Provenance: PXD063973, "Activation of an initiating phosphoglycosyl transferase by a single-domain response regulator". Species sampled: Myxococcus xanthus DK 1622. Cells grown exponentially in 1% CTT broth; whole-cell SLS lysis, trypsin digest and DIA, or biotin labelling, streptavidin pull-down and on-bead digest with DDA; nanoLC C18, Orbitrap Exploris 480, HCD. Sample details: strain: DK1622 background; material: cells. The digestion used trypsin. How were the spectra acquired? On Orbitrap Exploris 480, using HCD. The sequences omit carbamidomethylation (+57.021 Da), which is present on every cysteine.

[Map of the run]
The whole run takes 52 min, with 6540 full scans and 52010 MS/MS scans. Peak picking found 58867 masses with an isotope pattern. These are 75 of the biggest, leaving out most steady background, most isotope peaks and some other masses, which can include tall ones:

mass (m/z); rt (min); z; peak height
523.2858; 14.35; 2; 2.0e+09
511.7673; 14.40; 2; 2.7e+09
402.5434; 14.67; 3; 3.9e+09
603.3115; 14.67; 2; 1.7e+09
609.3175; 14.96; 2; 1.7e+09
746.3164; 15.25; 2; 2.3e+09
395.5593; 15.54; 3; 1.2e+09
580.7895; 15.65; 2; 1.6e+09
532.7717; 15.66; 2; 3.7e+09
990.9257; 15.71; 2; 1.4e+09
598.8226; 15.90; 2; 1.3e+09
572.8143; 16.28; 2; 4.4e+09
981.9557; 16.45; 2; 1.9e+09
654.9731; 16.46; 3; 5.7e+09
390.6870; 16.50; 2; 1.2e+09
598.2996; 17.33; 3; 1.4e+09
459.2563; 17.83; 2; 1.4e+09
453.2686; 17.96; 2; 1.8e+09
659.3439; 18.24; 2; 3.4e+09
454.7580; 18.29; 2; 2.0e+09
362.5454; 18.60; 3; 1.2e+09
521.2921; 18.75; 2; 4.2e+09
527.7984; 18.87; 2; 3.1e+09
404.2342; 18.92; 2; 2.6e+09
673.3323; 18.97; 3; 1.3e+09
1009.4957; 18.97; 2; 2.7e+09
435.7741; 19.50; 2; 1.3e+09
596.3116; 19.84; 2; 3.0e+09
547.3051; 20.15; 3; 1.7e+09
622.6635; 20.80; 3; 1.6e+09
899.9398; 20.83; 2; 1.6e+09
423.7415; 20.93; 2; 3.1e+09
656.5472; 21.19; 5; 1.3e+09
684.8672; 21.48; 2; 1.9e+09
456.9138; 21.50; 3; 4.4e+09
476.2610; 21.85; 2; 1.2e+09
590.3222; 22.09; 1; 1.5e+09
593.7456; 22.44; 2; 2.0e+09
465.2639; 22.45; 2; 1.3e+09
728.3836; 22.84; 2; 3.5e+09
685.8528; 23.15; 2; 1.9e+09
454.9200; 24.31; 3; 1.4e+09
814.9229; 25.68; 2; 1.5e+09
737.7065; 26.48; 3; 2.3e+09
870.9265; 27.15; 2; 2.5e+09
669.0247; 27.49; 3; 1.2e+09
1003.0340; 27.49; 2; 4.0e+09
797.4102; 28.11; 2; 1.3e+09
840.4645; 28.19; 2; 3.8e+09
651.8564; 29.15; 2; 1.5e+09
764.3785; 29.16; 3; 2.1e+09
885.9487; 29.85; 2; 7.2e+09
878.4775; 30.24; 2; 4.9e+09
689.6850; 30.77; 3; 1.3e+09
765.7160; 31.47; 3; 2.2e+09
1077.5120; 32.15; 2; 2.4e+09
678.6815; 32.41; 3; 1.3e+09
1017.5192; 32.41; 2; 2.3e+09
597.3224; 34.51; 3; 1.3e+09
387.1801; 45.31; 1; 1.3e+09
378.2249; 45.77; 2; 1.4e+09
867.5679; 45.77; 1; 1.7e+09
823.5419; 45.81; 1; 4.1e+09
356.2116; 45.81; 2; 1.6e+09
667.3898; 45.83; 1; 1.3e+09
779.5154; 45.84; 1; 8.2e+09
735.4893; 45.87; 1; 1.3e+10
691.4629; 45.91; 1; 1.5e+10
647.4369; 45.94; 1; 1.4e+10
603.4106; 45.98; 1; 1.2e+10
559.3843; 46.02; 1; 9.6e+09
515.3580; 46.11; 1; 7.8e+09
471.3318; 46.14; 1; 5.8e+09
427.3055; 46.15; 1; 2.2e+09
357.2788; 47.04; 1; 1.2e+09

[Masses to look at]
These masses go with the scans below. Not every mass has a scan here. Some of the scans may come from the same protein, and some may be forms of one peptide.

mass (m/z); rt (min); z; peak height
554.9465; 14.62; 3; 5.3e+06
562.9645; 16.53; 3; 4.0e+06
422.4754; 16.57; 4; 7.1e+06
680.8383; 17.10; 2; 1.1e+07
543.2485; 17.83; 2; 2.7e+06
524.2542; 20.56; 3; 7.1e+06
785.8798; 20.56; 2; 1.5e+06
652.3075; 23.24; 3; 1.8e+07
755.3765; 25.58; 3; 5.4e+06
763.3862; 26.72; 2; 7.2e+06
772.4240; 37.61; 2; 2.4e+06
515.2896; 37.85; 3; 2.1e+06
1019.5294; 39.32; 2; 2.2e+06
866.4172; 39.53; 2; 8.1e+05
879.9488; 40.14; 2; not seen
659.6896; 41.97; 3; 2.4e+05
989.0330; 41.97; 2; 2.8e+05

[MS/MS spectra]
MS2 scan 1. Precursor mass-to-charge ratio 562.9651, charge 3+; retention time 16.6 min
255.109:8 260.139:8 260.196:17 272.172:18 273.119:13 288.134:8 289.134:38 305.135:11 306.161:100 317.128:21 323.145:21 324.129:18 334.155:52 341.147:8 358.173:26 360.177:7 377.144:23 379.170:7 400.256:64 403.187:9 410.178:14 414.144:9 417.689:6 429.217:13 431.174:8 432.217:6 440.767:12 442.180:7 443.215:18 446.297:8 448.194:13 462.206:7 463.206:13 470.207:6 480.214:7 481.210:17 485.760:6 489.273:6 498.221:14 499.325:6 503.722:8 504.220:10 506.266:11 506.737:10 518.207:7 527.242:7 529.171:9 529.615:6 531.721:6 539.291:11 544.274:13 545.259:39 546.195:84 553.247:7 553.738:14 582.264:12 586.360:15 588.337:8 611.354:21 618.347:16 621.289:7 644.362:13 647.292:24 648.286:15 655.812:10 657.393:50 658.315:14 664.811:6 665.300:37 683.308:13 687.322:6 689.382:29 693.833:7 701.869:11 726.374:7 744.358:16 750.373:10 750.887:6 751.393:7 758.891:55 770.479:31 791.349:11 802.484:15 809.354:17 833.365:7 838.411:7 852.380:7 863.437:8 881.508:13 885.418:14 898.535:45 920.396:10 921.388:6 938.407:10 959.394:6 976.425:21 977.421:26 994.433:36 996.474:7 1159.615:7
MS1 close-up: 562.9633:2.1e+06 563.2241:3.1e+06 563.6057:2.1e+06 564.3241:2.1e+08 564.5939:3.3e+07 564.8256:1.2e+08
Ion assignments: 260.196 [y2], 446.297 [y4], 618.347 [y6], 689.382 [y7], 1159.615 [y11], 644.362 [y12++], 701.869 [y13++], 758.891 [y14++], 506.266 [y14+++], 885.418 [b8], 443.215 [b8++], 621.289 [b12++], 664.811 [b13++], 750.373 [y14-NH3++], 655.812 [b13-H2O++]
First choice: AVNDKYGHLAGDSVLK, 0.90

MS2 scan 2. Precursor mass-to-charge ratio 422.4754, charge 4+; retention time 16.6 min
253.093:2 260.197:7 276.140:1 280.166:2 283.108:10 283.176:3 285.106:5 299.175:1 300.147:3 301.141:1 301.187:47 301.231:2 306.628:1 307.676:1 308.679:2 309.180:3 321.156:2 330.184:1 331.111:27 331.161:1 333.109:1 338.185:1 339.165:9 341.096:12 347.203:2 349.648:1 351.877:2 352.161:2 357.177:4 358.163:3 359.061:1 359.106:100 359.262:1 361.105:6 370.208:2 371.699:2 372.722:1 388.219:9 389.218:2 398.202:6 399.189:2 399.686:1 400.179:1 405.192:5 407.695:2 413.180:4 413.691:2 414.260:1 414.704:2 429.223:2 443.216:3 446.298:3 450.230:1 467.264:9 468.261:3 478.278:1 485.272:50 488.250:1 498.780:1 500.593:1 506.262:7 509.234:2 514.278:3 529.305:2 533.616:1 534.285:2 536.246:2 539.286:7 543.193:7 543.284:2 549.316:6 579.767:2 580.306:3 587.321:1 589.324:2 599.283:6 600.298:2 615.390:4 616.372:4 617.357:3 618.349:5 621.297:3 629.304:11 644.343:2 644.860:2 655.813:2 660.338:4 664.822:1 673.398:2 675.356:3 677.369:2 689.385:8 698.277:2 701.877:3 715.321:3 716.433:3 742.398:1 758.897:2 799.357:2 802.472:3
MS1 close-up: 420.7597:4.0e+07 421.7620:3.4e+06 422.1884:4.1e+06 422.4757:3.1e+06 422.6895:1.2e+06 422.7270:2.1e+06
Same neutral mass as scan 1, at another charge and at about the same time. Recurring here: that scan's b13++, y2, y4, y6, y7, y13++, y14++ and y14+++.
Ion assignments: 260.197 [y2], 359.262 [y3], 446.298 [y4], 618.349 [y6], 689.385 [y7], 802.472 [y8], 498.780 [y10++], 580.306 [y11++], 701.877 [y13++], 758.897 [y14++], 506.262 [y14+++], 539.286 [y15+++], 400.179 [b4], 443.216 [b8++], 621.297 [b12++], 664.822 [b13++], 655.813 [b13-H2O++]
First choice: AVNDKYGHLAGDSVLK, 0.90

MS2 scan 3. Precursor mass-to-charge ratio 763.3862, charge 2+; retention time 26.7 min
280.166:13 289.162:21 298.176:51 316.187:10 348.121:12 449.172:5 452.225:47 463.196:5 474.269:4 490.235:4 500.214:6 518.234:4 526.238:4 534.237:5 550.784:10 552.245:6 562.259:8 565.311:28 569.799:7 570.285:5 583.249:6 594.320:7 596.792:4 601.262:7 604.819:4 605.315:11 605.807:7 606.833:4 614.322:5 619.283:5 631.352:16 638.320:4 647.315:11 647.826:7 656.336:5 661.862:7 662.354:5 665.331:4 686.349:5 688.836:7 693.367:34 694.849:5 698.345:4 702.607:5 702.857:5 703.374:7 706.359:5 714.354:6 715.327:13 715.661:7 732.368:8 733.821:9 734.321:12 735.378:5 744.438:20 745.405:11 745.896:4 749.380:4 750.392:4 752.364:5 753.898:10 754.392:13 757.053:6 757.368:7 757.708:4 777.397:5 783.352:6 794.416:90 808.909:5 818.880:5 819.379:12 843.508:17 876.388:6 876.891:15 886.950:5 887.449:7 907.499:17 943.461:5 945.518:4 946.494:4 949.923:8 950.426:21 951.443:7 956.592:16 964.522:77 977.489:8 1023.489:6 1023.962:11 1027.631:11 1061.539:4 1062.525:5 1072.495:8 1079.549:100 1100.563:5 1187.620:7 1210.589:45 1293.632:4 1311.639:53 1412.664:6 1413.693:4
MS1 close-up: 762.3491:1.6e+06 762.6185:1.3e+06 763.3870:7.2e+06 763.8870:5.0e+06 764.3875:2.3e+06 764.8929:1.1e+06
Ion assignments: 289.162 [y2], 452.225 [y3], 565.311 [y4], 693.367 [y5], 794.416 [y6], 907.499 [y7], 964.522 [y8], 1079.549 [y9], 1210.589 [y10], 1311.639 [y11], 316.187 [b3], 562.259 [b5], 777.397 [y6-NH3], 1061.539 [y9-H2O], 1062.525 [y9-NH3], 596.792 [y10-H2O++], 1293.632 [y11-H2O], 647.315 [y11-H2O++], 298.176 [b3-H2O], 601.262 [b6-H2O], 714.354 [b7-H2O], 943.461 [b9-H2O], 348.121 [internal-TMD], 449.172 [internal-TTMD]
First choice: LTTMDGLTQIYNR, 0.99
Probably co-isolated: EGPNTALVLGTANIR (2+, m/z 763.42): 631.352 [y6], 744.438 [y7], 843.508 [y8], 956.592 [y9], 1027.631 [y10]

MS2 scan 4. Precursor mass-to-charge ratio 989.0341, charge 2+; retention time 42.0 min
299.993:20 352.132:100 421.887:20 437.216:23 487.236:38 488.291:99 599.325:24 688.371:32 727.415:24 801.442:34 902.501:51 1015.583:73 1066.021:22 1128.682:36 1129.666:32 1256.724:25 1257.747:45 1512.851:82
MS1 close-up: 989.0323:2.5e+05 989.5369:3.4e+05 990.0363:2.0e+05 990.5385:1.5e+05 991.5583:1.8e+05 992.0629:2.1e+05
Ion assignments: 488.291 [y4], 688.371 [y6], 801.442 [y7], 902.501 [y8], 1015.583 [y9], 1128.682 [y10], 1256.724 [y11], 1512.851 [y14], 352.132 [b3], 599.325 [y5-H2O]
First choice: MGYIGAQQLLTLAEPMLK, 0.99

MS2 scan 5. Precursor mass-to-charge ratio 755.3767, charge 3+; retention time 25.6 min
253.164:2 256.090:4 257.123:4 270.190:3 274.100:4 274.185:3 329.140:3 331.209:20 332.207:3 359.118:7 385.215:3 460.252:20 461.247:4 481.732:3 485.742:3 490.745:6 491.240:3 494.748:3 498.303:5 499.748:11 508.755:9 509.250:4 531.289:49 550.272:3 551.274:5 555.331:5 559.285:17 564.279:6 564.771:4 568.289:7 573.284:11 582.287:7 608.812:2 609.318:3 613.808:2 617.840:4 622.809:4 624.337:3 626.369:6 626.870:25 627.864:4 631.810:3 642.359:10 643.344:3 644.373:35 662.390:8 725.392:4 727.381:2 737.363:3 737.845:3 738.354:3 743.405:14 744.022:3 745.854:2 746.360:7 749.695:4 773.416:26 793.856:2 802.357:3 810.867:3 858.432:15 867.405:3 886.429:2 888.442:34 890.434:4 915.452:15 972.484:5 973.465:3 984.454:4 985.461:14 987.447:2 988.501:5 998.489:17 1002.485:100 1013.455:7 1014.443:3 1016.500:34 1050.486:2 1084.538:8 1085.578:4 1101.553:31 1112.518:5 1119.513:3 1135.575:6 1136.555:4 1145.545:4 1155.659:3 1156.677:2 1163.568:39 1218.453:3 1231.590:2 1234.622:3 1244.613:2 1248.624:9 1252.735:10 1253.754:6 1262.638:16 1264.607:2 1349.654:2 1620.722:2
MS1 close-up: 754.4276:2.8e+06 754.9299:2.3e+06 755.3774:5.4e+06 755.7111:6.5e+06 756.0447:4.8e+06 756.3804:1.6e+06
Ion assignments: 274.185 [y2], 331.209 [y3], 460.252 [y4], 531.289 [y5], 644.373 [y6], 773.416 [y7], 888.442 [y8], 1002.485 [y9], 1101.553 [y10], 1248.624 [y11], 270.190 [b2], 385.215 [b3], 498.303 [b4], 642.359 [b6], 743.405 [b7], 858.432 [b8], 915.452 [b9], 1016.500 [b10], 508.755 [b10++], 1163.568 [b11], 582.287 [b11++], 1262.638 [b12], 746.360 [b14++], 985.461 [y9-NH3], 1231.590 [y11-NH3], 253.164 [b2-NH3], 725.392 [b7-H2O], 998.489 [b10-H2O], 499.748 [b10-H2O++], 573.284 [b11-H2O++], 737.845 [b14-NH3++], 988.501 [a10], 1135.575 [a11], 749.695 [prec-NH3+++], 359.118 [internal-NDE]
First choice: IRDLGSTN[Deamidated]GTFVNDELAEGVR, 0.99

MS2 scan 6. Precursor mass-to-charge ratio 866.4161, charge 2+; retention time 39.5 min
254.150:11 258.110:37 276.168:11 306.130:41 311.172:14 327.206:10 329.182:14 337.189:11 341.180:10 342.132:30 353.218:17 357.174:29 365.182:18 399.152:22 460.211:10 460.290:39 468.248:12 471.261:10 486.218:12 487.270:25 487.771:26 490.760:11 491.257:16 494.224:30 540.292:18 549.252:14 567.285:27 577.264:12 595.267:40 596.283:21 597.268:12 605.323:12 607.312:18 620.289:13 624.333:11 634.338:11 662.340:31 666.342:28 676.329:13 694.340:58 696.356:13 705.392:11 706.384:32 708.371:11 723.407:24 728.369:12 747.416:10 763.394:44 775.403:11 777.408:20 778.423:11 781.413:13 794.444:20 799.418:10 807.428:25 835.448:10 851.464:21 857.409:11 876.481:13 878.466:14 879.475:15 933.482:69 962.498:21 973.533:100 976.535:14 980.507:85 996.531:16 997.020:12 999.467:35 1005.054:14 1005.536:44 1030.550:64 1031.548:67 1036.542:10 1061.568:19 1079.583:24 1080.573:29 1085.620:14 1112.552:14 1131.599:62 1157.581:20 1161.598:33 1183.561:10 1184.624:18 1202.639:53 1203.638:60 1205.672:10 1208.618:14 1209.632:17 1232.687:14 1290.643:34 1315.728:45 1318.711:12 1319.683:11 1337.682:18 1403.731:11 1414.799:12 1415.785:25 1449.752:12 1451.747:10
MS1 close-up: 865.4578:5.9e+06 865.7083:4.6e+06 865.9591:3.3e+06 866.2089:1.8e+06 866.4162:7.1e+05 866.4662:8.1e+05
Ion assignments: 306.130 [y3], 549.252 [y6], 620.289 [y7], 327.206 [b4], 999.467 [b10], 1112.552 [b11], 857.409 [prec-H2O++]
First choice: AAALAEDLEDIASGVTDA, 0.90
Probably co-isolated: QPGVELVAGEVEQLPEDGPVVIATGPLTSDALTR (4+, m/z 865.21): 276.168 [y2], 460.290 [y4], 624.333 [b6], 723.407 [b7], 763.394 [y7], 794.444 [b8], 851.464 [b9], 876.481 [y8], 973.533 [y9], 980.507 [b10], 1030.550 [y10], 1131.599 [y11], 1202.639 [y12], 1208.618 [b12], 1315.728 [y13], 1414.799 [y14], 1449.752 [b14]

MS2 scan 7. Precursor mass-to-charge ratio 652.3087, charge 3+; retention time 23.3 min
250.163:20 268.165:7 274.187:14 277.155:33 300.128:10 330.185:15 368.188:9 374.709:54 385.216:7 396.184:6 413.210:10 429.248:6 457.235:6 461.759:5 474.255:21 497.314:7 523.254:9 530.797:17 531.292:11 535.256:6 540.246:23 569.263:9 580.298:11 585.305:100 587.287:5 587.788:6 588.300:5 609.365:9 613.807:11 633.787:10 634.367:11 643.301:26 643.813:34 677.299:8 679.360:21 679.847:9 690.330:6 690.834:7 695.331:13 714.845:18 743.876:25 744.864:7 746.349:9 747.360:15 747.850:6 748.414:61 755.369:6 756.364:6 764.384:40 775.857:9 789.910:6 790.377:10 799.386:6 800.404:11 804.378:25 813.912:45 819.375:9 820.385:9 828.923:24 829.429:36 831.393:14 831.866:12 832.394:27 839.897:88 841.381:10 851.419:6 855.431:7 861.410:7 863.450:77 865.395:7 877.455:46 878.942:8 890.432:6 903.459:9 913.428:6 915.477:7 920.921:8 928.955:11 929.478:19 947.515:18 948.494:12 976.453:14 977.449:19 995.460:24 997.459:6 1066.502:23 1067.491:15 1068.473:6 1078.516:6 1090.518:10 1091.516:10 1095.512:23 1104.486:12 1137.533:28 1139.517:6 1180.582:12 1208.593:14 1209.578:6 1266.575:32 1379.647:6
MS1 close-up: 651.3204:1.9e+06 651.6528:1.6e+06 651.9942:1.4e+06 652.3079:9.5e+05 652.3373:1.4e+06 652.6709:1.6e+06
Ion assignments: 580.298 [y4], 695.331 [y5], 832.394 [y6], 995.460 [y7], 1066.502 [y8], 1137.533 [y9], 569.263 [y9++], 1266.575 [y10], 633.787 [y10++], 1379.647 [y11], 690.330 [y11++], 747.360 [y12++], 775.857 [y13++], 804.378 [y14++], 839.897 [y15++], 277.155 [b2], 977.449 [y7-H2O], 831.393 [y15-NH3++], 330.185 [b3-H2O], 800.404 [b8-H2O], 300.128 [internal-AGGN], 690.834 [y11++ isotope]
First choice: YIAGGNIEAAYHDEIYR, 0.90

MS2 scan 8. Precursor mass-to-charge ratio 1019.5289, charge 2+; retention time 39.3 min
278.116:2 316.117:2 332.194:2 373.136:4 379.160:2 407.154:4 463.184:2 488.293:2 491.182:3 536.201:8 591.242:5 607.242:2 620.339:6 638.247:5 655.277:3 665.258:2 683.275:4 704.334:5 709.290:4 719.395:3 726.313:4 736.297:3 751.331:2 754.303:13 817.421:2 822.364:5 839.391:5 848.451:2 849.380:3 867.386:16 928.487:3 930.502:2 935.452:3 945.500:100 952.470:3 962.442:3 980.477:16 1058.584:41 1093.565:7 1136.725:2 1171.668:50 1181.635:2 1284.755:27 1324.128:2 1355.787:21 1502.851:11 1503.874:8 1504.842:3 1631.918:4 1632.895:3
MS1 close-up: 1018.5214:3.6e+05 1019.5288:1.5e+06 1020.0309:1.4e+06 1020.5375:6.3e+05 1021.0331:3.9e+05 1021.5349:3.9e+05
Ion assignments: 620.339 [y6], 719.395 [y7], 848.451 [y8], 945.500 [y9], 1058.584 [y10], 1171.668 [y11], 1284.755 [y12], 1355.787 [y13], 1502.851 [y14], 1631.918 [y15], 278.116 [b3], 407.154 [b4], 536.201 [b5], 683.275 [b6], 754.303 [b7], 867.386 [b8], 980.477 [b9], 1093.565 [b10], 928.487 [y9-NH3], 665.258 [b6-H2O], 736.297 [b7-H2O], 849.380 [b8-H2O], 379.160 [a4], 655.277 [a6], 726.313 [a7], 839.391 [a8], 373.136 [internal-GGEE], 463.184 [internal-GEEF]
First choice: YGGEEFAILLPEVSLSGTR, 0.99

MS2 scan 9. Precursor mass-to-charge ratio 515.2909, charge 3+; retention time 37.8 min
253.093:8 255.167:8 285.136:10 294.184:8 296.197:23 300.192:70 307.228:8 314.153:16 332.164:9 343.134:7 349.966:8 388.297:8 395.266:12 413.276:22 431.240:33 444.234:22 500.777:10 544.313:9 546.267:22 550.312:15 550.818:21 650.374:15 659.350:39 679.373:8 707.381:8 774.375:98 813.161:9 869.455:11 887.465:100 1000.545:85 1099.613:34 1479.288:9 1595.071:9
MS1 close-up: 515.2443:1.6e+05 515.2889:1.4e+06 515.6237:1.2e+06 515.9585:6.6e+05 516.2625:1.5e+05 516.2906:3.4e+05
Ion assignments: 294.184 [y2], 431.240 [y3], 546.267 [y4], 659.350 [y5], 774.375 [y6], 887.465 [y7], 444.234 [y7++], 1000.545 [y8], 500.777 [y8++], 1099.613 [y9], 550.312 [y9++], 650.374 [y11++], 332.164 [b3], 544.313 [b5], 869.455 [y7-H2O], 314.153 [b3-H2O], 253.093 [internal-DH], 285.136 [internal-HF], 300.192 [internal-SLV], 413.276 [internal-LSLV]
First choice: MLSLVLLDIDHFK, 0.99

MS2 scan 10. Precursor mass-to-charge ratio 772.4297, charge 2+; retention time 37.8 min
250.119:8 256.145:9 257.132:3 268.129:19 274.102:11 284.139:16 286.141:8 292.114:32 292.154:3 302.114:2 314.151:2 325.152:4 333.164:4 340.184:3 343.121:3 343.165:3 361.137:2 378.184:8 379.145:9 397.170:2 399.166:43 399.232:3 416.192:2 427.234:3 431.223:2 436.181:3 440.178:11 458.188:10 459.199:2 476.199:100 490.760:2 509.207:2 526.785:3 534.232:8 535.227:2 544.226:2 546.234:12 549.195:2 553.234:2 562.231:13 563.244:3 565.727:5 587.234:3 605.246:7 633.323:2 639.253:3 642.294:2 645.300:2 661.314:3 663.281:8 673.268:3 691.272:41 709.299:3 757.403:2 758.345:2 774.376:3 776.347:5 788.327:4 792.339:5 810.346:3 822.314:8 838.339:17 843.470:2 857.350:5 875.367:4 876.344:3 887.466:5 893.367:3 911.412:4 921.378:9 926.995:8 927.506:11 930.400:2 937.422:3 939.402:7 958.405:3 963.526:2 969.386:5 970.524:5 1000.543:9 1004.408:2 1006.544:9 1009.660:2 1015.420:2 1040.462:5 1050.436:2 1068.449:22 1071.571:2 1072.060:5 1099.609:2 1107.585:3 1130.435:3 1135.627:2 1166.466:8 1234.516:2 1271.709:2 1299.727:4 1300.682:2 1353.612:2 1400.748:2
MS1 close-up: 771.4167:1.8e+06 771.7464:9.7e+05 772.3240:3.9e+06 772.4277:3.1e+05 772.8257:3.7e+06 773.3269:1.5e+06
Same neutral mass as scan 9, in a different charge state and at about the same time. Shared peaks include that scan's y6, y7, y8 and y9.
Ion assignments: 774.376 [y6], 887.466 [y7], 1000.543 [y8], 1099.609 [y9], 1299.727 [y11], 314.151 [b3-H2O], 427.234 [b4-H2O]
First choice: MLSLVLLDIDHFK, 0.90

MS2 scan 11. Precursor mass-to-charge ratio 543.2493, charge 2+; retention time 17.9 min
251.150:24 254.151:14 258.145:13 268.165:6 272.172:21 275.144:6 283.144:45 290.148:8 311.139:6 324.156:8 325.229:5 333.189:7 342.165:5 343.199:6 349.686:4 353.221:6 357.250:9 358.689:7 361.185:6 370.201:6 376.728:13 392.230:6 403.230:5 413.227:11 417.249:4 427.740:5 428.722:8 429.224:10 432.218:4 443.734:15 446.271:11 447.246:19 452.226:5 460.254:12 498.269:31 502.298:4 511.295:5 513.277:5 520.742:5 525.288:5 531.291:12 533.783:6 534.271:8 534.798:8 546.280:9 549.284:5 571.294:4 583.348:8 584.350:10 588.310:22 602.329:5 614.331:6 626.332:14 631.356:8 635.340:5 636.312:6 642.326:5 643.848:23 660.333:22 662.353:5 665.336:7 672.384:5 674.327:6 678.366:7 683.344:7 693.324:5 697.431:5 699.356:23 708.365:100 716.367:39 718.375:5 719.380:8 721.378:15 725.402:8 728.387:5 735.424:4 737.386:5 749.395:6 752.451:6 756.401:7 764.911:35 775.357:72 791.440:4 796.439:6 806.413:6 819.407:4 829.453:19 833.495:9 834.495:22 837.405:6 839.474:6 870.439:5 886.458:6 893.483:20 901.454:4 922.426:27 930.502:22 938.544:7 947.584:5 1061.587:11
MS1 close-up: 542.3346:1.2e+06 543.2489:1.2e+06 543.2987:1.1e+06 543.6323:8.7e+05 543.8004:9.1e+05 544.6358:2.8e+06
Ion assignments: 290.148 [y2], 403.230 [y3], 531.291 [y4], 660.333 [y5], 775.357 [y6], 922.426 [y7], 311.139 [b2], 513.277 [y4-H2O], 642.326 [y5-H2O], 283.144 [a2]
First choice: YFDEQLDR, 0.99
Probably co-isolated: ATVAPEPAPAVQPEPR (3+, m/z 543.96): 272.172 [y2], 343.199 [b4], 498.269 [y4], 737.386 [b8], 893.483 [y8]

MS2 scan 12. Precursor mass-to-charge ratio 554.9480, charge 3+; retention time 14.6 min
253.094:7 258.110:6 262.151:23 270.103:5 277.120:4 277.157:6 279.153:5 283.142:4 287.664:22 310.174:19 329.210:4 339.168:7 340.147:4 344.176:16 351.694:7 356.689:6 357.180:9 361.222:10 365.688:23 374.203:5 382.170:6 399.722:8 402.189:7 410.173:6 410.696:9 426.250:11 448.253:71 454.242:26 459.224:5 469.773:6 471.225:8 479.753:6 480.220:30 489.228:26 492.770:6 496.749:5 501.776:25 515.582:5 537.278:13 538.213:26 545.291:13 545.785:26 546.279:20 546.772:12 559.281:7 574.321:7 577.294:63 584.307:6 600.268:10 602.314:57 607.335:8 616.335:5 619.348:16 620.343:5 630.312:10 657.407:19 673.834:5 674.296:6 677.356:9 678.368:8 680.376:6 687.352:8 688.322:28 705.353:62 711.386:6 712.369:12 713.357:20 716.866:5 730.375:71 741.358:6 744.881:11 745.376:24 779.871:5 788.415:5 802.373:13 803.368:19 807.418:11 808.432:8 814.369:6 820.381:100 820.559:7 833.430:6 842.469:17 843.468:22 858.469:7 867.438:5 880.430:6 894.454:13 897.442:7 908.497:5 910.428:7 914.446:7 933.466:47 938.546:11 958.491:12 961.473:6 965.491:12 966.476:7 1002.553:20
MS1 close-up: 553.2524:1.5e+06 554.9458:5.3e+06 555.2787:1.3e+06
Ion assignments: 262.151 [y2], 361.222 [y3], 448.253 [y4], 577.294 [y5], 705.353 [y6], 820.381 [y7], 410.696 [y7++], 933.466 [y8], 744.881 [y13++], 788.415 [y14++], 374.203 [b4], 489.228 [b5], 602.314 [b6], 730.375 [b7], 365.688 [b7++], 843.468 [b8], 958.491 [b9], 479.753 [b9++], 559.281 [y5-H2O], 687.352 [y6-H2O], 688.322 [y6-NH3], 344.176 [y6-H2O++], 802.373 [y7-H2O], 803.368 [y7-NH3], 357.180 [b4-NH3], 471.225 [b5-H2O], 584.307 [b6-H2O], 712.369 [b7-H2O], 713.357 [b7-NH3], 356.689 [b7-H2O++], 574.321 [a6], 258.110 [internal-QE]
First choice: SSKADIQIDQESVSR, 0.99

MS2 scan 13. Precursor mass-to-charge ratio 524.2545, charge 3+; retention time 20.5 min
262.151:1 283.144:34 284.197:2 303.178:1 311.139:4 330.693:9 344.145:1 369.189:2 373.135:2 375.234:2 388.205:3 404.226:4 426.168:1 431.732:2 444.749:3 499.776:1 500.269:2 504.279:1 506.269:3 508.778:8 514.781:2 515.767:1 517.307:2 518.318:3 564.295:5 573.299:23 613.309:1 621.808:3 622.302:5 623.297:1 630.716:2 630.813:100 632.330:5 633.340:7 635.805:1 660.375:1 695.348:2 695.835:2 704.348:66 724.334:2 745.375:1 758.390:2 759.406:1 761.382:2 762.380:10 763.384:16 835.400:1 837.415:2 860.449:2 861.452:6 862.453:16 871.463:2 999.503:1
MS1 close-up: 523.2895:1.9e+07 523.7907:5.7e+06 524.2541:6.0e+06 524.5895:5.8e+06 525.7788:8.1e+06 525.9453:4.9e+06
Ion assignments: 262.151 [y2], 375.234 [y3], 504.279 [y4], 660.375 [y5], 330.693 [y5++], 388.205 [y6++], 444.749 [y7++], 508.778 [y8++], 573.299 [y9++], 630.813 [y10++], 704.348 [y11++], 311.139 [b2], 426.168 [b3], 871.463 [y7-NH3], 499.776 [y8-H2O++], 500.269 [y8-NH3++], 564.295 [y9-H2O++], 621.808 [y10-H2O++], 622.302 [y10-NH3++], 695.348 [y11-H2O++], 695.835 [y11-NH3++], 283.144 [a2], 373.135 [internal-DEQ]
First choice: YFDEQLDREISR, 0.99

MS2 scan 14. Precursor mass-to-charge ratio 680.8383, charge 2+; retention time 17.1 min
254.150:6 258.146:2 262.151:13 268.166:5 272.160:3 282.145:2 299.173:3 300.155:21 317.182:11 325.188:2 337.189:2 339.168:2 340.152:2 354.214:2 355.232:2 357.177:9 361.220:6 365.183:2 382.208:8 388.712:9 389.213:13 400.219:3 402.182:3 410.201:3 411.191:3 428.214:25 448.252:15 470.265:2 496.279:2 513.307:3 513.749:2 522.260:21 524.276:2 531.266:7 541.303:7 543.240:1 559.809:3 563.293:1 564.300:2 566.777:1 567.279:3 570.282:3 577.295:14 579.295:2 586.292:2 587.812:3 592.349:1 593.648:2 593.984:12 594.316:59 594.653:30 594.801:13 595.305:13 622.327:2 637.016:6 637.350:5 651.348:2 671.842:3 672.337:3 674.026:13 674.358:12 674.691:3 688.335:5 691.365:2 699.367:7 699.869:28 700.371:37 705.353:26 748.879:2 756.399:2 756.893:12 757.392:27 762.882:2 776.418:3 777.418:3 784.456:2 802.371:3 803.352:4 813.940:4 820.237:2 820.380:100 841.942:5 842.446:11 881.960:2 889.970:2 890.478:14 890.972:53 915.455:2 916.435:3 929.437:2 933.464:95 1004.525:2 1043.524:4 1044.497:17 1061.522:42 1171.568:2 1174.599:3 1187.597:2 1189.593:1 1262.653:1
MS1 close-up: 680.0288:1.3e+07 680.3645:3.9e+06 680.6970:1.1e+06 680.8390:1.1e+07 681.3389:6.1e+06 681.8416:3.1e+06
Compared with scan 12, this peptide measures about 302.16 Da lighter. Shared peaks include that scan's y2, y3, y4, y5, y6, y7 and y8. Moved by the same mass: scan 12's b6 to 300.155 (b3 here), b7 to 428.214 (b4 here), b8 to 541.303 (b5 here).
Ion assignments: 262.151 [y2], 361.220 [y3], 448.252 [y4], 577.295 [y5], 705.353 [y6], 820.380 [y7], 933.464 [y8], 1061.522 [y9], 531.266 [y9++], 1174.599 [y10], 587.812 [y10++], 300.155 [b3], 428.214 [b4], 541.303 [b5], 802.371 [y7-H2O], 803.352 [y7-NH3], 402.182 [y7-NH3++], 915.455 [y8-H2O], 916.435 [y8-NH3], 1044.497 [y9-NH3], 522.260 [y9-H2O++], 579.295 [y10-NH3++], 282.145 [b3-H2O], 410.201 [b4-H2O], 411.191 [b4-NH3], 524.276 [b5-NH3], 272.160 [a3], 400.219 [a4], 513.307 [a5], 355.232 [internal-IQI], 357.177 [internal-DIQ], 470.265 [internal-DIQI]
First choice: ADIQIDQESVSR, 0.99

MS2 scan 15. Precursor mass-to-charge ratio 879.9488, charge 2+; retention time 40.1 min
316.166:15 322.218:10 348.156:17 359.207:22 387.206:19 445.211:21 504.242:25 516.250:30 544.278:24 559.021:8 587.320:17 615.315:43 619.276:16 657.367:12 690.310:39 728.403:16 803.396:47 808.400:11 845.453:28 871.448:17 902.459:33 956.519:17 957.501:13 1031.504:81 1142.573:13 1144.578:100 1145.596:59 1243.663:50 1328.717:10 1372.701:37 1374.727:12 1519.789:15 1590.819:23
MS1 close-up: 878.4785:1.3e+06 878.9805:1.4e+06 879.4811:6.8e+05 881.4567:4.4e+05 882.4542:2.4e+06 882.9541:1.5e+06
Ion assignments: 504.242 [y4], 619.276 [y5], 690.310 [y6], 803.396 [y7], 902.459 [y8], 1031.504 [y9], 1144.578 [y10], 1243.663 [y11], 1372.701 [y12], 1519.789 [y13], 1590.819 [y14], 387.206 [b4], 516.250 [b5], 615.315 [b6], 728.403 [b7], 956.519 [b9], 587.320 [a6], 871.448 [prec-NH3++], 316.166 [internal-PAF], 348.156 [internal-AFE], 445.211 [internal-PAFE], 544.278 [internal-PAFEV], 657.367 [internal-PAFEVI]
First choice: APAFEVIEVLADAEER, 0.99

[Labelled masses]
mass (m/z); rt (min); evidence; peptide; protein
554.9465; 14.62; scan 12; SSKADIQIDQESVSR; diguanylate cyclase (Q1D565)
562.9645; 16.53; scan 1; AVNDKYGHLAGDSVLK; diguanylate cyclase (Q1D565)
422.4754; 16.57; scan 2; AVNDKYGHLAGDSVLK; diguanylate cyclase (Q1D565)
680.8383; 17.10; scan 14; ADIQIDQESVSR; diguanylate cyclase (Q1D565)
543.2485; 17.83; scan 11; YFDEQLDR; diguanylate cyclase (Q1D565)
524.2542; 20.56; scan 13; YFDEQLDREISR; diguanylate cyclase (Q1D565)
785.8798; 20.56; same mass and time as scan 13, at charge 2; YFDEQLDREISR; diguanylate cyclase (Q1D565)
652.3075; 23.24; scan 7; YIAGGNIEAAYHDEIYR; diguanylate cyclase (Q1D565)
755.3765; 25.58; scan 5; IRDLGSTN[Deamidated]GTFVNDELAEGVR; diguanylate cyclase (Q1D565)
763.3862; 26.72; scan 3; LTTMDGLTQIYNR; diguanylate cyclase (Q1D565)
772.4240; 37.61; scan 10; MLSLVLLDIDHFK; diguanylate cyclase (Q1D565)
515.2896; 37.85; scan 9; MLSLVLLDIDHFK; diguanylate cyclase (Q1D565)
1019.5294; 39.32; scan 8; YGGEEFAILLPEVSLSGTR; diguanylate cyclase (Q1D565)
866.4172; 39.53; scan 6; AAALAEDLEDIASGVTDA; Uncharacterized protein (Q1D540)
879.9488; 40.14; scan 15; APAFEVIEVLADAEER; Uncharacterized protein (Q1D540)
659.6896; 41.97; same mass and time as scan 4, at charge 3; MGYIGAQQLLTLAEPMLK; rfbA
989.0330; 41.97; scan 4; MGYIGAQQLLTLAEPMLK; rfbA

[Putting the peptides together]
- Scans 1, 2, 3, 5, 7, 8, 9, 10, 11, 12, 13 and 14: 10 peptides of diguanylate cyclase (MXAN_4029, Q1D565). These scans cover residues 48-62, 76-96, 113-142, 144-155, 162-190 and 209-227 of its 291 residues.
- Scans 6 and 15: 2 peptides of Uncharacterized protein (MXAN_4055, Q1D540). These scans cover residues 111-126 and 201-218 of its 218 residues.